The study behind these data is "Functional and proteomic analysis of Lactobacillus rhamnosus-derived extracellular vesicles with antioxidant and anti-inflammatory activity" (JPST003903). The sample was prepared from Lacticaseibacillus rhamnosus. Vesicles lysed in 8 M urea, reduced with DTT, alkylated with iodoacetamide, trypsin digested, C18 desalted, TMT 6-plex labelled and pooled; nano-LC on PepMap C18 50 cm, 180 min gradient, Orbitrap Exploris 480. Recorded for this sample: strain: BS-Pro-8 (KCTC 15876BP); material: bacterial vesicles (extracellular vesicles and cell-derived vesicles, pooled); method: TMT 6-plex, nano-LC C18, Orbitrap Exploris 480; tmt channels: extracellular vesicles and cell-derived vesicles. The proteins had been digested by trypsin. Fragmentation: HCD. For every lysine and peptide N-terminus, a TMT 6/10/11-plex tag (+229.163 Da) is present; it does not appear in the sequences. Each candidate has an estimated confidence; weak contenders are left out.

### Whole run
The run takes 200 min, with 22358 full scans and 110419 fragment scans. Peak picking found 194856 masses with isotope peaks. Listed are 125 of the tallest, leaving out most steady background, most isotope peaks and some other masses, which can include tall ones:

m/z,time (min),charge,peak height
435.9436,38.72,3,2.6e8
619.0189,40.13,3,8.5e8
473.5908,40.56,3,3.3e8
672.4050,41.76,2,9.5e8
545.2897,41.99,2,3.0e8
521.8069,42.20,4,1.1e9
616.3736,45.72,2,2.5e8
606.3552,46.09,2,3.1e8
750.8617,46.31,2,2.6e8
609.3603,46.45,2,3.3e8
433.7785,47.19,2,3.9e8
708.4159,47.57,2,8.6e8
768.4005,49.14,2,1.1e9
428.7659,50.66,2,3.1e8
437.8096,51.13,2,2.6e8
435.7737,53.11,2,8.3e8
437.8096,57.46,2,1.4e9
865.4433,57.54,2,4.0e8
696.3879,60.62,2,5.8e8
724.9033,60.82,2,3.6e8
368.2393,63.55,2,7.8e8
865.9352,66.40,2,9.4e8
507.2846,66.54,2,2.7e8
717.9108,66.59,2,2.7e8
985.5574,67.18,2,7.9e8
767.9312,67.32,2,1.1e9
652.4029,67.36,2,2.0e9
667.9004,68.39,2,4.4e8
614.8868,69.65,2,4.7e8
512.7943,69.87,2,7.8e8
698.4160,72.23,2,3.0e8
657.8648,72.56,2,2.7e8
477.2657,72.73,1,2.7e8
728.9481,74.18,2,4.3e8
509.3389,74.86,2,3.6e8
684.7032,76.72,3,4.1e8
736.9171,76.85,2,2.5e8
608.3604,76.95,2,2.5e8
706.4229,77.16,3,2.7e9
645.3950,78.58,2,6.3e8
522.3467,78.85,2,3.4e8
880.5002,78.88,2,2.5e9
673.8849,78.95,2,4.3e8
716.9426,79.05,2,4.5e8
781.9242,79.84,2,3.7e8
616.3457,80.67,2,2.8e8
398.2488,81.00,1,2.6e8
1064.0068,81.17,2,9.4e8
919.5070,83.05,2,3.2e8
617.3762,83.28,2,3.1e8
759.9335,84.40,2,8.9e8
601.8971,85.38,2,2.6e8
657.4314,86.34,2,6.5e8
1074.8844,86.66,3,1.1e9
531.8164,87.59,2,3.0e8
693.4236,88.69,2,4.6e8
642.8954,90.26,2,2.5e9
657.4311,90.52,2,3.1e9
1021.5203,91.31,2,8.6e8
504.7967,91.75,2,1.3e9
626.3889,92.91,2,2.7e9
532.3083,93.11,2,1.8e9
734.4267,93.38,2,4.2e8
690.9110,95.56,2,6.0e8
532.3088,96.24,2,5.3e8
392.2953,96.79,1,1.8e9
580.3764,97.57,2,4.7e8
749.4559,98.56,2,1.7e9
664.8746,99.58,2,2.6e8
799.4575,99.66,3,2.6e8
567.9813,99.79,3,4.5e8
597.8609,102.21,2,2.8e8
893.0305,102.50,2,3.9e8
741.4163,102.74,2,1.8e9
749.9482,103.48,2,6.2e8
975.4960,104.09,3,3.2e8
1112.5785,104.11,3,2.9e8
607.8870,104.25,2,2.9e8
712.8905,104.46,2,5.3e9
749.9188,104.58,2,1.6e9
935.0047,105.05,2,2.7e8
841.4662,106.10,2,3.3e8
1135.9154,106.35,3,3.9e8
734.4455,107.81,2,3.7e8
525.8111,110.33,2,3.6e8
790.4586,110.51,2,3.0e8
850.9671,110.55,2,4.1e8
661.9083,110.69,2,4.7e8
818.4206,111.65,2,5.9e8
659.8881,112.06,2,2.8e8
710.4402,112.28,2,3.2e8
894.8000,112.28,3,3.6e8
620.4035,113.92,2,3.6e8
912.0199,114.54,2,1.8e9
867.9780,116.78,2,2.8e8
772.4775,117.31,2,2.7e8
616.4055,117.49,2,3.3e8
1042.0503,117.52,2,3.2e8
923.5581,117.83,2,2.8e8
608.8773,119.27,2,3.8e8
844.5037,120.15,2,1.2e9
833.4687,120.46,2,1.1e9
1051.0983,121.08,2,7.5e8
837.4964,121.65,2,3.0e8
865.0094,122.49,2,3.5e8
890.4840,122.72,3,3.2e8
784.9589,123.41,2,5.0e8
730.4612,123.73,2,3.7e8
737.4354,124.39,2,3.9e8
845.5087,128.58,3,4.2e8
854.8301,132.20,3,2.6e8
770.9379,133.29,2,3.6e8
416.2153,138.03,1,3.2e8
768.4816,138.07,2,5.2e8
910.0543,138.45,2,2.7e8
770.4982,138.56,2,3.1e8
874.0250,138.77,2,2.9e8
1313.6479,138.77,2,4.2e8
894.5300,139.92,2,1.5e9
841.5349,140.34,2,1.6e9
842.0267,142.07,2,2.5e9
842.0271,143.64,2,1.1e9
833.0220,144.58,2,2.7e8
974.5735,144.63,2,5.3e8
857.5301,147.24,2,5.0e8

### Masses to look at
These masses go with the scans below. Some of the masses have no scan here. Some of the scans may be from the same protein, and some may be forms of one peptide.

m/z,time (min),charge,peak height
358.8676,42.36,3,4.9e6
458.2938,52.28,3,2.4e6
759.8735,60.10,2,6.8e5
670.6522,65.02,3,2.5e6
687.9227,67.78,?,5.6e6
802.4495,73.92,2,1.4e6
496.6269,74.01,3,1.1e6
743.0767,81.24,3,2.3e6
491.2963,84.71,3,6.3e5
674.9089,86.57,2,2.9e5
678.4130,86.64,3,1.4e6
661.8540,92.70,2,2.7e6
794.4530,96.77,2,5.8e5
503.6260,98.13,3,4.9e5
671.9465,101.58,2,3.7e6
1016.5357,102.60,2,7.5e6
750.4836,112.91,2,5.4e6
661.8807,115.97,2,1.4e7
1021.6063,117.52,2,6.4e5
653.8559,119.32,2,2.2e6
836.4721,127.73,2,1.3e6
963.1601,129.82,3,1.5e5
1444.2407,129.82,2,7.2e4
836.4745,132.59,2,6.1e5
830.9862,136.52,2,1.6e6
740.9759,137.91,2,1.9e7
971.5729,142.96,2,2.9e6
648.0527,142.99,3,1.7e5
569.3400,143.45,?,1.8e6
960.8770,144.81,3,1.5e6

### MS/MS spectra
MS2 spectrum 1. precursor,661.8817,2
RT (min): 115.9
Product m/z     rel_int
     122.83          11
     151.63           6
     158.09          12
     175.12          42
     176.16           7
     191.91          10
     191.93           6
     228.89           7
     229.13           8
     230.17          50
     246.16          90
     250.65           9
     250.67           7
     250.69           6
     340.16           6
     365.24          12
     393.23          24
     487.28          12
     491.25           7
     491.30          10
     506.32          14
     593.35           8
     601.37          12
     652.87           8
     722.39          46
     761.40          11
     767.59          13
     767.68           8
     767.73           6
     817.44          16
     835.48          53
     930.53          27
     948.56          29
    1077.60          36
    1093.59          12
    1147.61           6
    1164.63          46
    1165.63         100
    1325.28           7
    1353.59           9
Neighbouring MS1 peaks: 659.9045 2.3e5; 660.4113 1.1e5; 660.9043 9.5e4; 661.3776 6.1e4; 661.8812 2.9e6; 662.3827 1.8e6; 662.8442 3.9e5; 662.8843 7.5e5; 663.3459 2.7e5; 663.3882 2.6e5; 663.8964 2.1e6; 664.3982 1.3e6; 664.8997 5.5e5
Shortlist: {"YLSEIIEAR": 0.99}
Protein: Cell division protein FtsA (ftsA, A0A180A5R2)
Peak labels: {"y1": 175.12, "y2": 246.16, "y5": 601.37, "y7": 817.44, "y8": 930.53, "b1": 393.23, "b2": 506.32, "b3": 593.35, "b4": 722.39, "b5": 835.48, "b6": 948.56, "b7": 1077.60, "y1-NH3": 158.09, "y2-NH3": 229.13, "a1": 365.24, "precursor-H2O++": 652.87, "tag ion": 230.17}

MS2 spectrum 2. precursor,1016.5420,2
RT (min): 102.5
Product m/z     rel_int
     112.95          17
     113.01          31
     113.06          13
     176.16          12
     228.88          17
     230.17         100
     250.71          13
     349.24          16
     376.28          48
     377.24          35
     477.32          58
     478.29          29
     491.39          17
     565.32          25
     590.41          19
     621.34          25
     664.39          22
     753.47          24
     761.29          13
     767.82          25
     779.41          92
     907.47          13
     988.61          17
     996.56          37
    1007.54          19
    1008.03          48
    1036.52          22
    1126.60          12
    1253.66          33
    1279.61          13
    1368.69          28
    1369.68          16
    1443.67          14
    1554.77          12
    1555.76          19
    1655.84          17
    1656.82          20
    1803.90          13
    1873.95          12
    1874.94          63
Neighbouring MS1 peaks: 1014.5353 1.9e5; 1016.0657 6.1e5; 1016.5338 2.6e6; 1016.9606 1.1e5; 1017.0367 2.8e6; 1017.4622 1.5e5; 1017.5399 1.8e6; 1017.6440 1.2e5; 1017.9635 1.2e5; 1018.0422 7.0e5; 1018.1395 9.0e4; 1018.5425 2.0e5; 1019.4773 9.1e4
Shortlist: {"FTSVDQEGGEYITK": 0.99}
Protein: Cell division protein FtsA (ftsA, A0A180A5R2)
Peak labels: {"y1": 376.28, "y2": 477.32, "y3": 590.41, "y4": 753.47, "y7": 996.56, "y9": 1253.66, "y10": 1368.69, "y12": 1554.77, "y13": 1655.84, "b1": 377.24, "b2": 478.29, "b3": 565.32, "b4": 664.39, "b5": 779.41, "b6": 907.47, "b7": 1036.52, "b10": 1279.61, "b12": 1555.76, "a1": 349.24, "precursor-H2O++": 1007.54, "precursor-NH3++": 1008.03, "tag ion": 230.17}

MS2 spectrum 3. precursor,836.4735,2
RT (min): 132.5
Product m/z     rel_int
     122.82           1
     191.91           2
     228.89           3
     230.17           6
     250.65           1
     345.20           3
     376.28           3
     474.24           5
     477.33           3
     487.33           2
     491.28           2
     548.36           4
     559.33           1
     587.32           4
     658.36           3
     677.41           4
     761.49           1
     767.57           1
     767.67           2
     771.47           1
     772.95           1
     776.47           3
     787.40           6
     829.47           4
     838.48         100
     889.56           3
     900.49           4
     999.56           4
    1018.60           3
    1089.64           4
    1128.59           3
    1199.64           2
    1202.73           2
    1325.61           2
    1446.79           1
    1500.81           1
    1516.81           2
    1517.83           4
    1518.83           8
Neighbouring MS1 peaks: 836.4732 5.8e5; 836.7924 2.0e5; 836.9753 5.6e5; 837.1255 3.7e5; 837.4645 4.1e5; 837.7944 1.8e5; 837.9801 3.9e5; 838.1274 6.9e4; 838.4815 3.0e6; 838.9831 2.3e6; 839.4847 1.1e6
Shortlist: {"SINNLLNAINNSR": 0.90}
Protein: DNA ligase (ligA, A0A508YVU3)
Peak labels: {"y10": 1128.59, "b4": 658.36, "b5": 771.47, "tag ion": 230.17}

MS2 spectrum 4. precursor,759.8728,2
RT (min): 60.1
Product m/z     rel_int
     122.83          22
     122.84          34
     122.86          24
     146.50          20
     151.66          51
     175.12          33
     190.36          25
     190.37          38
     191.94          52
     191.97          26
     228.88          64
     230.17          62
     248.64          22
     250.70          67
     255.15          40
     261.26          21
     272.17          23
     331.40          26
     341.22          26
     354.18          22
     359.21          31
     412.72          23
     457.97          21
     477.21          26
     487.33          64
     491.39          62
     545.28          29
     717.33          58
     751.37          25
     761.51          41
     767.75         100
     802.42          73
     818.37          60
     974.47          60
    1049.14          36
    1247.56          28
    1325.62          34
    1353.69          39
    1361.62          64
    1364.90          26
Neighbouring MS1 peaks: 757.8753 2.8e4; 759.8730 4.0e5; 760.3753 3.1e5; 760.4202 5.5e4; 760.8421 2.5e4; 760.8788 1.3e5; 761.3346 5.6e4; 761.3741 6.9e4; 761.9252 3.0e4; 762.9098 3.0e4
Shortlist: {"EADGDTPFANPR": 0.99}
Protein: DNA ligase (ligA, A0A508YVU3)
Peak labels: {"y1": 175.12, "y2": 272.17, "y7": 802.42, "y9": 974.47, "b1": 359.21, "b3": 545.28, "b5": 717.33, "b6": 818.37, "b10": 1247.56, "y2-NH3": 255.15, "precursor-NH3++": 751.37, "tag ion": 230.17}

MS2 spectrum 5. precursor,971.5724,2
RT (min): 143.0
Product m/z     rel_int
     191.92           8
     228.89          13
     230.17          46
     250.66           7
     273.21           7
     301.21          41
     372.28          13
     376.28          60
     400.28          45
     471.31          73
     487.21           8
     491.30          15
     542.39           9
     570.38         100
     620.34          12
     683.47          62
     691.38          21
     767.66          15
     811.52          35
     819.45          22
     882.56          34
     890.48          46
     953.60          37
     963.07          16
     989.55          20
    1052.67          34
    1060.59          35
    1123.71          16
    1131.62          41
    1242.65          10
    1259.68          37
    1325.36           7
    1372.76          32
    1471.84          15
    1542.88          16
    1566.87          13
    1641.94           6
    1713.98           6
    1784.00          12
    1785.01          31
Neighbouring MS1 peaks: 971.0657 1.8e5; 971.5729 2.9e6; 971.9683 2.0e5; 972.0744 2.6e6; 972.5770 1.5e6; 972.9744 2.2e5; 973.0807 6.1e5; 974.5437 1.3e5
Shortlist: {"AVAVIQAAVAQAEDK": 0.99}
Protein: Cell division protein FtsA (ftsA, A0A180A5R2)
Peak labels: {"y1": 376.28, "y2": 491.30, "y3": 620.34, "y4": 691.38, "y5": 819.45, "y6": 890.48, "y7": 989.55, "y8": 1060.59, "y9": 1131.62, "y10": 1259.68, "y11": 1372.76, "y12": 1471.84, "y13": 1542.88, "y14": 1641.94, "b1": 301.21, "b2": 400.28, "b3": 471.31, "b4": 570.38, "b5": 683.47, "b6": 811.52, "b7": 882.56, "b8": 953.60, "b9": 1052.67, "b10": 1123.71, "b14": 1566.87, "y10-NH3": 1242.65, "a1": 273.21, "a2": 372.28, "a4": 542.39, "precursor-NH3++": 963.07, "tag ion": 230.17}

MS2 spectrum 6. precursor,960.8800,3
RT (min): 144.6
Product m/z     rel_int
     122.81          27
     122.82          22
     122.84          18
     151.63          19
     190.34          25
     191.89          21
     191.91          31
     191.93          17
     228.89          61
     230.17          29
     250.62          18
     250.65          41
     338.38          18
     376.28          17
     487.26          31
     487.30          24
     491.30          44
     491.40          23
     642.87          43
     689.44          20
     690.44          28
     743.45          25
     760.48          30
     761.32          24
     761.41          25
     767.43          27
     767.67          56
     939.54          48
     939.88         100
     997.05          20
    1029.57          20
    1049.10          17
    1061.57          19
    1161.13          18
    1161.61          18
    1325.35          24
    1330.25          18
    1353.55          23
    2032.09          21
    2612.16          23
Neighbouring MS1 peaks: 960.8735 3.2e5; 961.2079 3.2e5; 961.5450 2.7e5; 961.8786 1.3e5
Shortlist: {"M[+15.9949]LSKPAAQFTLEEAEAEIAK": 0.55}
Protein: DNA ligase (ligA, A0A508YVU3), if the peptide is right
Peak labels: {"y1": 376.28, "y4": 689.44, "y5": 760.48, "b17++": 1161.13, "y5-NH3": 743.45, "b8-NH3++": 642.87, "precursor-CH4SO+++": 939.54, "tag ion": 230.17, "precursor-CH4SO+++ isotope": 939.88}

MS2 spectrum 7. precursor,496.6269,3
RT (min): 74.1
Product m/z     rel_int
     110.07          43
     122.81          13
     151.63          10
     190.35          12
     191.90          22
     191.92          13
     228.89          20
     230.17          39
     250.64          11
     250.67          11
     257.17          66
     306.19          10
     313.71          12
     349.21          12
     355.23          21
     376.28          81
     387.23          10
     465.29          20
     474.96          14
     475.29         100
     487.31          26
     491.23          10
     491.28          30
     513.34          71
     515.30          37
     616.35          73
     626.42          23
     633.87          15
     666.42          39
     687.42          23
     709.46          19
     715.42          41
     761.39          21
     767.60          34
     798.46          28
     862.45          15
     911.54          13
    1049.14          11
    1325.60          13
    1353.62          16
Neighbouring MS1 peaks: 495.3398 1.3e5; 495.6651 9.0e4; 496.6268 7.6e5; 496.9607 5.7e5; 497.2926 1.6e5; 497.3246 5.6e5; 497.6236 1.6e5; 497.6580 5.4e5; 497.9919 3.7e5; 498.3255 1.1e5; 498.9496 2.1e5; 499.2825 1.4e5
Shortlist: {"IGDTVM[+15.9949]LHK": 0.99}
Protein: DNA ligase (ligA, A0A508YVU3)
Peak labels: {"y1": 376.28, "y2": 513.34, "y2++": 257.17, "y3": 626.42, "y3++": 313.71, "y4++": 387.23, "b3": 515.30, "b4": 616.35, "b5": 715.42, "b6": 862.45, "y4-CH4SO": 709.46, "y4-CH4SO++": 355.23, "b6-CH4SO": 798.46, "b7-CH4SO": 911.54, "a3": 487.31, "a5": 687.42, "precursor-CH4SO+++": 475.29, "immonium H": 110.07, "tag ion": 230.17}

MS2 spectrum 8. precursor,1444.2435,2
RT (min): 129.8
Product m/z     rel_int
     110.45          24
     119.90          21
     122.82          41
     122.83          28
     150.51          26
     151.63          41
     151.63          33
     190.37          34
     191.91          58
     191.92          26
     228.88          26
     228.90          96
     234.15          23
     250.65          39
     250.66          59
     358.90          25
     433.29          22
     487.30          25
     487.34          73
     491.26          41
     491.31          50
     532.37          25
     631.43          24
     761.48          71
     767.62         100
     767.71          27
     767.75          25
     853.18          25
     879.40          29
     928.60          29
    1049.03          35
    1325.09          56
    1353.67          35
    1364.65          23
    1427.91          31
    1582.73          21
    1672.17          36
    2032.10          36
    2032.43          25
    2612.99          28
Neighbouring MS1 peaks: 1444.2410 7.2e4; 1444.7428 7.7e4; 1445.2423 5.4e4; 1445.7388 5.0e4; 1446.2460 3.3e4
Shortlist: {"EYGNADSLATSEDETFPVTVVGK": 0.85}
Protein: Cell division protein FtsA (ftsA, A0A180A5R2)
Peak labels: {"y2": 433.29, "y3": 532.37, "y4": 631.43, "y7": 928.60, "b6": 879.40}

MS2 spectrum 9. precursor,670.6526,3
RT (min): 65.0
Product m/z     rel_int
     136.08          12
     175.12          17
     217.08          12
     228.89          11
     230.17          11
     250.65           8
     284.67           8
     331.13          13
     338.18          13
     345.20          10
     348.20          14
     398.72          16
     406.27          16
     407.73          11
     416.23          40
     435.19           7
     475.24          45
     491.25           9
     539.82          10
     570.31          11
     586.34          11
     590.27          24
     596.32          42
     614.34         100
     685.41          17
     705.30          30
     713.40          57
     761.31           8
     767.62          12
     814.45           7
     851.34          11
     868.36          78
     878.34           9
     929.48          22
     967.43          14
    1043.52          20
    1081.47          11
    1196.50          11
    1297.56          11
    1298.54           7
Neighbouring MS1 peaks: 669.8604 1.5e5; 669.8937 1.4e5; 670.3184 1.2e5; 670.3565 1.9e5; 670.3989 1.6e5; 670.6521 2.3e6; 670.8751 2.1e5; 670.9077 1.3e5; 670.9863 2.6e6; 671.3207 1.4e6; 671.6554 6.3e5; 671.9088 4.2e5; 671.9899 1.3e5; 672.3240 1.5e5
Shortlist: {"DAPTVTDNVYDDHYR": 0.99}
Protein: DNA ligase (ligA, A0A508YVU3)
Peak labels: {"y1": 175.12, "y2": 338.18, "y3": 475.24, "y4": 590.27, "y5": 705.30, "y6": 868.36, "y7": 967.43, "y8": 1081.47, "y9": 1196.50, "y10": 1297.56, "b1": 345.20, "b2": 416.23, "b4": 614.34, "b5": 713.40, "b6": 814.45, "b7": 929.48, "b8": 1043.52, "b4-H2O": 596.32, "a4": 586.34, "a5": 685.41, "int TD": 217.08, "int TDN": 331.13, "immonium Y": 136.08, "tag ion": 230.17}

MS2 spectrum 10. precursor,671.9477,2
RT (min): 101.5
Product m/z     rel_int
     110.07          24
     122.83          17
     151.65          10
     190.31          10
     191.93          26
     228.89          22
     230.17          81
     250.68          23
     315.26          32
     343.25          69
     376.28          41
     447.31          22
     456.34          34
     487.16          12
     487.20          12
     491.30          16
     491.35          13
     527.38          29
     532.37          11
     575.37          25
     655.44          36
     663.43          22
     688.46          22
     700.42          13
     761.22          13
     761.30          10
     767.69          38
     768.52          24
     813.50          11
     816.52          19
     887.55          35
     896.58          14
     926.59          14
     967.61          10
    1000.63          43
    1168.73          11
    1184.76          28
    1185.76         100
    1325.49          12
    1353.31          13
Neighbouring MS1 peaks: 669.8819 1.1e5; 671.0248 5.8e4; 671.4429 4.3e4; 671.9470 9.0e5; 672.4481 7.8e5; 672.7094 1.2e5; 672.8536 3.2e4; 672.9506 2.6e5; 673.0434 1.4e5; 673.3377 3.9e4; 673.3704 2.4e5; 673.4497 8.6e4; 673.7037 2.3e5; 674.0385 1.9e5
Shortlist: {"IIAQLQAK": 0.99}
Protein: DNA ligase (ligA, A0A508YVU3)
Peak labels: {"y1": 376.28, "y2": 447.31, "y3": 575.37, "y4": 688.46, "y5": 816.52, "y6": 887.55, "y7": 1000.63, "b1": 343.25, "b2": 456.34, "b3": 527.38, "b4": 655.44, "b5": 768.52, "b6": 896.58, "b7": 967.61, "a1": 315.26, "precursor-NH3++": 663.43, "tag ion": 230.17}

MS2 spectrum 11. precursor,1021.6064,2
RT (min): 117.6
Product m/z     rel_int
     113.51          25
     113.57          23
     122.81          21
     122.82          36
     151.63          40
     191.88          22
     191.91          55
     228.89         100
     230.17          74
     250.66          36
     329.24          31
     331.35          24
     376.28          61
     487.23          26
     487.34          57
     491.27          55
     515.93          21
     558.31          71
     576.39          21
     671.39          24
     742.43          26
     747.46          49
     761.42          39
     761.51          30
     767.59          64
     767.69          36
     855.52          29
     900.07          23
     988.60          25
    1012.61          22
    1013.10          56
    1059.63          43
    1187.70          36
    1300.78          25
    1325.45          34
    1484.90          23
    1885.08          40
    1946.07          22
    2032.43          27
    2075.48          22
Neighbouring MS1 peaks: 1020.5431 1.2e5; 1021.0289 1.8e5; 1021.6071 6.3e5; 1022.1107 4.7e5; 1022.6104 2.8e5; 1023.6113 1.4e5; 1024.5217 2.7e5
Shortlist: {"VNDLALQAQLGNTVK": 0.99}
Protein: DNA ligase (ligA, A0A508YVU3)
Peak labels: {"y1": 376.28, "y3": 576.39, "y5": 747.46, "y7": 988.60, "y8": 1059.63, "y9": 1187.70, "y10": 1300.78, "y12": 1484.90, "b1": 329.24, "b3": 558.31, "b4": 671.39, "b5": 742.43, "b6": 855.52, "precursor-H2O++": 1012.61, "precursor-NH3++": 1013.10, "tag ion": 230.17}

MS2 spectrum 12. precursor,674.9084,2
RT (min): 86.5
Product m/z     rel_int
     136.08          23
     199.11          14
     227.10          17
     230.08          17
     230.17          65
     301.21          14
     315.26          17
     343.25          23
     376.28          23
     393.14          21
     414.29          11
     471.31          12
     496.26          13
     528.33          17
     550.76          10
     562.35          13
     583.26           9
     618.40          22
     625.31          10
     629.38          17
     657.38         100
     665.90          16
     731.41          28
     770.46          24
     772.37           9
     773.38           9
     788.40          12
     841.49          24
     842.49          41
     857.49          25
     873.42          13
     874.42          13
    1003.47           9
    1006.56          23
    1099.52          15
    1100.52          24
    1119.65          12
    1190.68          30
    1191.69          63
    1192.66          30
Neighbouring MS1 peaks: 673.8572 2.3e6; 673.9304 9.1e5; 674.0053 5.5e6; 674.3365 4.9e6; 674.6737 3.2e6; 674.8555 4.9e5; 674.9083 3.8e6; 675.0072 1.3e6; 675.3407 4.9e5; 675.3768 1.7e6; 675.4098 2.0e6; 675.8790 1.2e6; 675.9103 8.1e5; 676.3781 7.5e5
Shortlist: {"LTATDLEK": 0.90}
Protein: DNA ligase (ligA, A0A508YVU3)
Peak labels: {"y1": 376.28, "y3": 618.40, "y7": 1006.56, "b1": 343.25, "b5": 731.41, "a1": 315.26, "precursor-H2O++": 665.90, "tag ion": 230.17}
Looks chimeric with: AIGGEISPETFEHTM[+15.9949]R (3+), giving b2 414.29, b3 471.31, b4 528.33, b5 657.38, b6 770.46, b7 857.49

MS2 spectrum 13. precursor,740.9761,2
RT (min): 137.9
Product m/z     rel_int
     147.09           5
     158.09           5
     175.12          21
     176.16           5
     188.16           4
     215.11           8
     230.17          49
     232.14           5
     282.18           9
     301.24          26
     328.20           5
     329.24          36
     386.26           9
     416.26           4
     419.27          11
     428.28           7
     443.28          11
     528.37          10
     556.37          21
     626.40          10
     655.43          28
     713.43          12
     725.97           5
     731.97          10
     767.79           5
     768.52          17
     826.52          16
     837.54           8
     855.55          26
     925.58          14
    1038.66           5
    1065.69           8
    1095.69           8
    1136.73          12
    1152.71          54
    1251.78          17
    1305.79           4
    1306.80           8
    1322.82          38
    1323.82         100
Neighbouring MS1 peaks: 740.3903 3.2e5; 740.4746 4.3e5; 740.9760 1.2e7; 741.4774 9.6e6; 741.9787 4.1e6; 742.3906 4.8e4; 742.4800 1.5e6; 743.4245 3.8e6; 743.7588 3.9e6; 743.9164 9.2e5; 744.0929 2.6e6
Shortlist: {"VGGLVISPLAIGR": 0.99}
Protein: Cell division protein FtsA (ftsA, A0A180A5R2)
Peak labels: {"y1": 175.12, "y2": 232.14, "y4": 416.26, "y6": 626.40, "y7": 713.43, "y8": 826.52, "y9": 925.58, "y10": 1038.66, "y11": 1095.69, "y12": 1152.71, "b1": 329.24, "b2": 386.26, "b3": 443.28, "b4": 556.37, "b5": 655.43, "b6": 768.52, "b7": 855.55, "b9": 1065.69, "b10": 1136.73, "y1-NH3": 158.09, "y2-NH3": 215.11, "y3-NH3": 328.20, "b7-H2O": 837.54, "a1": 301.24, "a4": 528.37, "precursor-H2O++": 731.97, "int PLA": 282.18, "tag ion": 230.17}

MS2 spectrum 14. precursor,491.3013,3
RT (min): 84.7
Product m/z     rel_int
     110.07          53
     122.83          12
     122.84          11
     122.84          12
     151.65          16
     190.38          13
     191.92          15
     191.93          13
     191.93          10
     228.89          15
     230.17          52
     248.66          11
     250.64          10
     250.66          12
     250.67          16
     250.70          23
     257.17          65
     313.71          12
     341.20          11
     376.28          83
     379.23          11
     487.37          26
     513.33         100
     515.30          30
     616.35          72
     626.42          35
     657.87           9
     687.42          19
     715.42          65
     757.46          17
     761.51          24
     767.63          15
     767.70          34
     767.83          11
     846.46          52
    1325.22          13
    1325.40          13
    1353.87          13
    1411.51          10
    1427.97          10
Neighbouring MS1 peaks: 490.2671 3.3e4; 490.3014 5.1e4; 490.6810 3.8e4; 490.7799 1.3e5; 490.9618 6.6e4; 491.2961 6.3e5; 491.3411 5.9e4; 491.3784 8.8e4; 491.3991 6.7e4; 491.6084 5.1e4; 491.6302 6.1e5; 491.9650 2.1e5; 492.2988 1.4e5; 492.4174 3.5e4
Relative to scan 7, this peptide measures about 15.98 Da lighter. Recurring here: that scan's b3, b4, b5, y1, y2, y2++, y3 and y3++. Shifted by that mass, divided by the ion's charge: that scan's y4++ to 379.23.
Shortlist: {"IGDTVMLHK": 0.90}
Protein: DNA ligase (ligA, A0A508YVU3)
Peak labels: {"y1": 376.28, "y2": 513.33, "y2++": 257.17, "y3": 626.42, "y3++": 313.71, "y4": 757.46, "y4++": 379.23, "b3": 515.30, "b4": 616.35, "b5": 715.42, "b6": 846.46, "y2-NH3++": 248.66, "a5": 687.42, "immonium H": 110.07, "tag ion": 230.17}

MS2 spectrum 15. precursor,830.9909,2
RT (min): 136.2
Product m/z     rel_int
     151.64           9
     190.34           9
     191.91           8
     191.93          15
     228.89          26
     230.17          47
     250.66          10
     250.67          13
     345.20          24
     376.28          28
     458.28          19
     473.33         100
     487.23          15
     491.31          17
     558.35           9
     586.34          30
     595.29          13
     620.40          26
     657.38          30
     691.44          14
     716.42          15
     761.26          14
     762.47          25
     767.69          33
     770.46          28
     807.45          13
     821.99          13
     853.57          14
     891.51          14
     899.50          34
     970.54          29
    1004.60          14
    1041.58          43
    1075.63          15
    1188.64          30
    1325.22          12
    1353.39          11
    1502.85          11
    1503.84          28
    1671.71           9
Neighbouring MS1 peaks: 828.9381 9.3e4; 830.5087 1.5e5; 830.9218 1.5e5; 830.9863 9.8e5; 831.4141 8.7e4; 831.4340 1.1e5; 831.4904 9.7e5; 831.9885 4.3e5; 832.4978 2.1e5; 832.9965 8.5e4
Shortlist: {"DLQALEAAFPK": 0.99}
Protein: DNA ligase (ligA, A0A508YVU3)
Peak labels: {"y1": 376.28, "y2": 473.33, "y3": 620.40, "y4": 691.44, "y5": 762.47, "y6": 891.51, "y7": 1004.60, "y8": 1075.63, "b1": 345.20, "b2": 458.28, "b3": 586.34, "b4": 657.38, "b5": 770.46, "b6": 899.50, "b7": 970.54, "b8": 1041.58, "b9": 1188.64, "a3": 558.35, "precursor-H2O++": 821.99, "tag ion": 230.17}

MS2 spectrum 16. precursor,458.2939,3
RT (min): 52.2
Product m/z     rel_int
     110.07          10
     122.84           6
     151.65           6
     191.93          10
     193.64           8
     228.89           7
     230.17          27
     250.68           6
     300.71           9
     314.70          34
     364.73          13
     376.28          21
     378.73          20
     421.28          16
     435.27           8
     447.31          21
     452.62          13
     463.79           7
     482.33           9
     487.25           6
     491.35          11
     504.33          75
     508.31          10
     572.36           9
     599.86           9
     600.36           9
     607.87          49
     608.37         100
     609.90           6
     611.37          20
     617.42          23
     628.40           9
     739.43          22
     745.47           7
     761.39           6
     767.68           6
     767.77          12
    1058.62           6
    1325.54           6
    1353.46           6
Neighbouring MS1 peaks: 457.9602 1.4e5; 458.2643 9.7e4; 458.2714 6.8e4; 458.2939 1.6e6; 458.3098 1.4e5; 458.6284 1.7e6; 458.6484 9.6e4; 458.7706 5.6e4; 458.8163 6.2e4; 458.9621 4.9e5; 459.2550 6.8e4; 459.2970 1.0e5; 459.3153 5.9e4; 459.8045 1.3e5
Shortlist: {"RLEQLGAK": 0.99}
Protein: DNA ligase (ligA, A0A508YVU3)
Peak labels: {"y1": 376.28, "y2": 447.31, "y3": 504.33, "y4": 617.42, "y5": 745.47, "b1++": 193.64, "b3": 628.40, "b3++": 314.70, "b4++": 378.73, "b5++": 435.27, "b6++": 463.79, "b2-NH3": 482.33, "b3-NH3": 611.37, "b4-NH3": 739.43, "precursor-NH3+++": 452.62, "tag ion": 230.17}

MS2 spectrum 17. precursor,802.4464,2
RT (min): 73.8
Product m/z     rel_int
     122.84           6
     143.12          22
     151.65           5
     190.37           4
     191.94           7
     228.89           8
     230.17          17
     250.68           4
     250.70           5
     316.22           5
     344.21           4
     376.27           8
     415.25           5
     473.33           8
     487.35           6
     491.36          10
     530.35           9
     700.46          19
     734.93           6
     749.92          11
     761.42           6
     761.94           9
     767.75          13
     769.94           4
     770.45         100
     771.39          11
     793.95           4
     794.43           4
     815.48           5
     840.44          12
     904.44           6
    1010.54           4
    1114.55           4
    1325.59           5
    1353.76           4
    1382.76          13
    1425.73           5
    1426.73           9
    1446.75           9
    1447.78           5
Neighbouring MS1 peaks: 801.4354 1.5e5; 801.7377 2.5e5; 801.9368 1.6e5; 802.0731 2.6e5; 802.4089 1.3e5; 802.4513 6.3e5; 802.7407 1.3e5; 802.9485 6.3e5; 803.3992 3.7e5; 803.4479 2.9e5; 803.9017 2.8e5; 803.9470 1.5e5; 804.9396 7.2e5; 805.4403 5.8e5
Shortlist: {"NAM[+15.9949]NIDGLGPK": 0.99}
Protein: DNA ligase (ligA, A0A508YVU3)
Peak labels: {"y1": 376.27, "y2": 473.33, "y3": 530.35, "y5": 700.46, "y6": 815.48, "b1": 344.21, "b2": 415.25, "b6": 904.44, "b6-CH4SO": 840.44, "b8-CH4SO": 1010.54, "a1": 316.22, "precursor-CH4SO++": 770.45, "tag ion": 230.17}

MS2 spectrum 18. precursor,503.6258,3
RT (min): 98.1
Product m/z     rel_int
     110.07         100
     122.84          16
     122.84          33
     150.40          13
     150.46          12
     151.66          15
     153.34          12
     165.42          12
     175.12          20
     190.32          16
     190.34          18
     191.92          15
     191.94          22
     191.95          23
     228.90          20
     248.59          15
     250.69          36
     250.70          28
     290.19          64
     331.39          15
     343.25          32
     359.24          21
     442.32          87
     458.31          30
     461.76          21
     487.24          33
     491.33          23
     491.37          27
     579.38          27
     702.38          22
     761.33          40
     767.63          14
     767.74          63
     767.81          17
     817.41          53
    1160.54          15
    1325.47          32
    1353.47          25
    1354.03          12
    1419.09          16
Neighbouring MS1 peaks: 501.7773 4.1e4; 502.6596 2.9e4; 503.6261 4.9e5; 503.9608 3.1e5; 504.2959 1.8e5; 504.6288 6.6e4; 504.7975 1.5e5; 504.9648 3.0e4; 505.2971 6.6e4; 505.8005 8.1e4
Shortlist: {"LVHLDDEVALR": 0.99}
Protein: DNA ligase (ligA, A0A508YVU3)
Peak labels: {"y1": 175.12, "y3": 359.24, "y4": 458.31, "y6": 702.38, "y7": 817.41, "b1": 343.25, "b2": 442.32, "b3": 579.38, "b3++": 290.19, "b6++": 461.76, "immonium H": 110.07}

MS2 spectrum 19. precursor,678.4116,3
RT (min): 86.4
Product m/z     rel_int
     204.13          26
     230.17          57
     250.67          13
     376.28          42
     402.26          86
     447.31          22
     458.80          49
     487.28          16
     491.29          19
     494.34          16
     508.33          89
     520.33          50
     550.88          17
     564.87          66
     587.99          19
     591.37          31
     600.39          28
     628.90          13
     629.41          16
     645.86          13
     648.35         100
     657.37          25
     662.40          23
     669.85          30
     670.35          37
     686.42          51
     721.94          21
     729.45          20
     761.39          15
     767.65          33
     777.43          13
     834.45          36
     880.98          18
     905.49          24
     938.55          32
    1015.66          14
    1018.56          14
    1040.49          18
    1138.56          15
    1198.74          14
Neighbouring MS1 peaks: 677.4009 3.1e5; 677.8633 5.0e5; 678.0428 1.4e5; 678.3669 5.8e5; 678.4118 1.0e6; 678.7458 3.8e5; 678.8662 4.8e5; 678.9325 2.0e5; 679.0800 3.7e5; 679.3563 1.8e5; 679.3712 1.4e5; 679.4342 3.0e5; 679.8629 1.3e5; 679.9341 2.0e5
Shortlist: {"KTDLVIAGDAAGSK": 0.99}
Protein: DNA ligase (ligA, A0A508YVU3)
Peak labels: {"y1": 376.28, "y3": 520.33, "y4": 591.37, "y5": 662.40, "y6": 777.43, "y7": 834.45, "y8": 905.49, "y9": 1018.56, "b3++": 402.26, "b4++": 458.80, "b5": 1015.66, "b5++": 508.33, "b6++": 564.87, "b7++": 600.39, "b8++": 628.90, "b9++": 686.42, "b10++": 721.94, "tag ion": 230.17, "b8++ isotope": 629.41}

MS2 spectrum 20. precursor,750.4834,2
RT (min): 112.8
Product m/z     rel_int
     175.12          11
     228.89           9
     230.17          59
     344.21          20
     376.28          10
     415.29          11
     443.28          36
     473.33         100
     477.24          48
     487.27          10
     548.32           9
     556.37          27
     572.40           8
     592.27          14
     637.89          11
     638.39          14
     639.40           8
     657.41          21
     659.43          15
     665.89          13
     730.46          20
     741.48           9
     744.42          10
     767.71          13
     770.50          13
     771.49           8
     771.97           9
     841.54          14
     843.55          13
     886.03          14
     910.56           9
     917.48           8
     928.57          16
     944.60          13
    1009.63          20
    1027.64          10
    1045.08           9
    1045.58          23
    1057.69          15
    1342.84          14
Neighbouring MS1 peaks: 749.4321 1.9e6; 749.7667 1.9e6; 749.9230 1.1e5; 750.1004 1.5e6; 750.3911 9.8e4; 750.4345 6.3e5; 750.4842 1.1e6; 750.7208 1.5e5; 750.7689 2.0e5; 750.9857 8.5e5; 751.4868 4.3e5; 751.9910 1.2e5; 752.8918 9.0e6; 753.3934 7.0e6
Shortlist: {"NVLTIASVPK": 0.99}
Protein: DNA ligase (ligA, A0A508YVU3)
Peak labels: {"y1": 376.28, "y2": 473.33, "y3": 572.40, "y4": 659.43, "y5": 730.46, "y6": 843.55, "y7": 944.60, "y8": 1057.69, "b1": 344.21, "b2": 443.28, "b3": 556.37, "b4": 657.41, "b5": 770.50, "b6": 841.54, "b7": 928.57, "b8": 1027.64, "b4-H2O": 639.40, "b7-H2O": 910.56, "b8-H2O": 1009.63, "a2": 415.29, "precursor-H2O++": 741.48, "tag ion": 230.17}

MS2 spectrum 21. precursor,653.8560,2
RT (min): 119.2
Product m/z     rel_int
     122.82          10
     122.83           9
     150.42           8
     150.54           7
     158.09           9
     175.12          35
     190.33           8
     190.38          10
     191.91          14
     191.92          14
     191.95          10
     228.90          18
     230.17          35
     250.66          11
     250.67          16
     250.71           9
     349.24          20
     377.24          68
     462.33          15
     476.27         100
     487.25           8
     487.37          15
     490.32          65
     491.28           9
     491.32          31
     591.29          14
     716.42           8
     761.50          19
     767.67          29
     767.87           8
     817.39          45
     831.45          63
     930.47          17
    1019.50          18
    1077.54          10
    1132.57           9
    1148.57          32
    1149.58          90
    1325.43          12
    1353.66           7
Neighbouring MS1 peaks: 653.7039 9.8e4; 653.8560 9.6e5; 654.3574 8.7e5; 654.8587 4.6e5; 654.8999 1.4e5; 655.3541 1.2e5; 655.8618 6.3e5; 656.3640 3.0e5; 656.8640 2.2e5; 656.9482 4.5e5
Shortlist: {"FIPEDMGLR": 0.99}
Protein: Cell division protein FtsA (ftsA, A0A180A5R2)
Peak labels: {"y1": 175.12, "y4": 476.27, "y5": 591.29, "y7": 817.39, "y8": 930.47, "b1": 377.24, "b2": 490.32, "b4": 716.42, "b5": 831.45, "b7": 1019.50, "y1-NH3": 158.09, "a1": 349.24, "a2": 462.33, "tag ion": 230.17}

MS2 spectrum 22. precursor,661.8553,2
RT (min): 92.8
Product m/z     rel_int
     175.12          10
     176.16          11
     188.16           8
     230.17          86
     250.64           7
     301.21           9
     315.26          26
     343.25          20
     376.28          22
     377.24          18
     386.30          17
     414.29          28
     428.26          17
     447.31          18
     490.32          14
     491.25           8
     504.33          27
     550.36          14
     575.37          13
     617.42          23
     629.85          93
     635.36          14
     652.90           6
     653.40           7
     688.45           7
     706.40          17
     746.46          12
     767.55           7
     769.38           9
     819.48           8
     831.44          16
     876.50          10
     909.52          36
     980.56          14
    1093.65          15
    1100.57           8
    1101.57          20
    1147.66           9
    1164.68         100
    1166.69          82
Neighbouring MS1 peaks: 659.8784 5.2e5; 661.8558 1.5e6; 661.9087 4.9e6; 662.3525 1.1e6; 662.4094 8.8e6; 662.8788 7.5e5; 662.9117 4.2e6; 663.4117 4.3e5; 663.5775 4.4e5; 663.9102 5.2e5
Compared with scan 21, this peptide measures about 16.00 Da heavier. Shared peaks include scan 21's b1, b2, b5 and y1.
Shortlist: {"FIPEDM[+15.9949]GLR": 0.90}
Protein: Cell division protein FtsA (ftsA, A0A180A5R2)
Peak labels: {"y1": 175.12, "b1": 377.24, "b2": 490.32, "b5": 831.44, "y4-CH4SO": 428.26, "y7-CH4SO": 769.38, "precursor-CH4SO++": 629.85, "tag ion": 230.17}

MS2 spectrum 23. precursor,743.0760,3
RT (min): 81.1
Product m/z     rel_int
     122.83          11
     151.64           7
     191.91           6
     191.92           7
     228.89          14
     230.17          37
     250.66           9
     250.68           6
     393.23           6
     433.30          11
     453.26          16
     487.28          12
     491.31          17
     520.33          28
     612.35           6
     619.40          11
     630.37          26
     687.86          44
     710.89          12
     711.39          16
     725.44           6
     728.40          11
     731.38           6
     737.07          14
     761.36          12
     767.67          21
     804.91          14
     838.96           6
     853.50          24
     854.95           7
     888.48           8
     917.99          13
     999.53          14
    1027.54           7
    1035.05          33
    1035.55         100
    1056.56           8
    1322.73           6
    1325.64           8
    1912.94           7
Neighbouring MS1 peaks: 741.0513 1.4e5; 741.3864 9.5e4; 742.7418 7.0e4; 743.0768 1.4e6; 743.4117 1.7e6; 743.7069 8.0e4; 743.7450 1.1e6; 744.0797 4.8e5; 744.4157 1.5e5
Shortlist: {"YTGPTRPAVSDSFVSGK": 0.99}
Protein: DNA ligase (ligA, A0A508YVU3)
Peak labels: {"y2": 433.30, "y3": 520.33, "y4": 619.40, "y6": 853.50, "y11": 1322.73, "y14++": 838.96, "y16++": 917.99, "b1": 393.23, "b6++": 453.26, "b11++": 687.86, "b12++": 731.38, "b13++": 804.91, "b6-NH3": 888.48, "b8-NH3": 1056.56, "precursor-H2O+++": 737.07, "tag ion": 230.17}

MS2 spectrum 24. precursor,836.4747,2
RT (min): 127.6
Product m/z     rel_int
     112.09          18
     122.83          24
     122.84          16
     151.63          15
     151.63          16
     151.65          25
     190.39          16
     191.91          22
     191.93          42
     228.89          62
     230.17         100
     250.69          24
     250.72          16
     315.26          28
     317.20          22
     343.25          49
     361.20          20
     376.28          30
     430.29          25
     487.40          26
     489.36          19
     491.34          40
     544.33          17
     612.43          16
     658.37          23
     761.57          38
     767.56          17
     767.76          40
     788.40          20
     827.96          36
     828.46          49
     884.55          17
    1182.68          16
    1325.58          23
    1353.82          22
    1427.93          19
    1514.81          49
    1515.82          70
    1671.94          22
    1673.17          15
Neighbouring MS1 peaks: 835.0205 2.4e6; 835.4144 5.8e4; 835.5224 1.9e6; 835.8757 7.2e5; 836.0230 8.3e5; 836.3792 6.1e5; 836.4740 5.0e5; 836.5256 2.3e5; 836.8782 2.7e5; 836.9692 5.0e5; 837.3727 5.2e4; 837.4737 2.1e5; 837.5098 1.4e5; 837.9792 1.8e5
Shortlist: {"SINNLLNAINNSR": 0.90}
Protein: DNA ligase (ligA, A0A508YVU3)
Peak labels: {"y7": 788.40, "b1": 317.20, "b2": 430.29, "b3": 544.33, "b4": 658.37, "b6": 884.55, "precursor-NH3++": 827.96, "precursor": 1671.94, "immonium R-NH3": 112.09, "tag ion": 230.17, "precursor-NH3++ isotope": 828.46}

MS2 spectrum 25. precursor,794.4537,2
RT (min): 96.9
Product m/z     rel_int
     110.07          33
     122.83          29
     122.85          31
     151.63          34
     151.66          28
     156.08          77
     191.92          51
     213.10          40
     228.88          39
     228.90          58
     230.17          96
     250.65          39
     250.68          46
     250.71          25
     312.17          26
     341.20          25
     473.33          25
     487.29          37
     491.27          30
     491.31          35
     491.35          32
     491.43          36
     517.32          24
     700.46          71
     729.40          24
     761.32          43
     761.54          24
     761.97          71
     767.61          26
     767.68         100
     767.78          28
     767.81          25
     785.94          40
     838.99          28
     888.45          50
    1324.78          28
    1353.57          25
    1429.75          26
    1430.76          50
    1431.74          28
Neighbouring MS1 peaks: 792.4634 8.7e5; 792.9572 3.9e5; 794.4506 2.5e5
Relative to scan 17, the neutral mass is about 15.99 Da lighter. Shared peaks include scan 17's y2 and y5. Shifted by that mass: that scan's b6 to 888.45.
Shortlist: {"NAMNIDGLGPK": 0.60}
Protein: DNA ligase (ligA, A0A508YVU3), if the peptide is right
Peak labels: {"y2": 473.33, "y5": 700.46, "b6": 888.45, "precursor-NH3++": 785.94, "tag ion": 230.17}

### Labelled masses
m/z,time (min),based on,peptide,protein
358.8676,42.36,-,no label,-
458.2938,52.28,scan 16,RLEQLGAK,ligA
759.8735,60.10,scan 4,EADGDTPFANPR,ligA
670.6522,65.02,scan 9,DAPTVTDNVYDDHYR,ligA
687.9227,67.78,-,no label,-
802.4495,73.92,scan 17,NAM[+15.9949]NIDGLGPK,ligA
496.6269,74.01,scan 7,IGDTVM[+15.9949]LHK,ligA
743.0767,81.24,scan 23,YTGPTRPAVSDSFVSGK,ligA
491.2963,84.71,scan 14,IGDTVMLHK,ligA
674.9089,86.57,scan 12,LTATDLEK,ligA
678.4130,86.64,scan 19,KTDLVIAGDAAGSK,ligA
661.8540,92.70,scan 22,FIPEDM[+15.9949]GLR,ftsA
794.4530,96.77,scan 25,NAMNIDGLGPK (uncertain),"ligA, if the peptide is right"
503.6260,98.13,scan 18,LVHLDDEVALR,ligA
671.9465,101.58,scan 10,IIAQLQAK,ligA
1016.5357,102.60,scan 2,FTSVDQEGGEYITK,ftsA
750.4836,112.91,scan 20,NVLTIASVPK,ligA
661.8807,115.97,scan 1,YLSEIIEAR,ftsA
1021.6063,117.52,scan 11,VNDLALQAQLGNTVK,ligA
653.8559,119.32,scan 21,FIPEDMGLR,ftsA
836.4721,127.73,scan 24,SINNLLNAINNSR,ligA
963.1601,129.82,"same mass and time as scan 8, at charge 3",EYGNADSLATSEDETFPVTVVGK,ftsA
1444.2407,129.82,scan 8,EYGNADSLATSEDETFPVTVVGK,ftsA
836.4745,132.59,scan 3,SINNLLNAINNSR,ligA
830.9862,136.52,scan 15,DLQALEAAFPK,ligA
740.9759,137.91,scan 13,VGGLVISPLAIGR,ftsA
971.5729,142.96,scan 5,AVAVIQAAVAQAEDK,ftsA
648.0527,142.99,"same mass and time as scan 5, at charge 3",AVAVIQAAVAQAEDK,ftsA
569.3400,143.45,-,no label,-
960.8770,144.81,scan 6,M[+15.9949]LSKPAAQFTLEEAEAEIAK (uncertain),"ligA, if the peptide is right"

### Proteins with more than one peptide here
- Scans 1, 2, 5, 8, 13, 21 and 22: 6 peptides of Cell division protein FtsA (ftsA, A0A180A5R2). These scans cover residues 53-67, 180-192, 226-239, 258-280, 290-298 and 349-357 of its 445 residues.
- Scans 3, 4, 7, 9, 10, 11, 12, 14, 15, 16, 17, 18, 19, 20, 23 and 24: 14 peptides of DNA ligase (ligA, A0A508YVU3). These scans cover residues 36-61, 156-165, 194-205, 295-309, 375-383, 419-429, 450-468, 480-487, 495-507, 588-604, 623-630 and 638-651 of its 674 residues. Scans 6 and 25 may belong here too.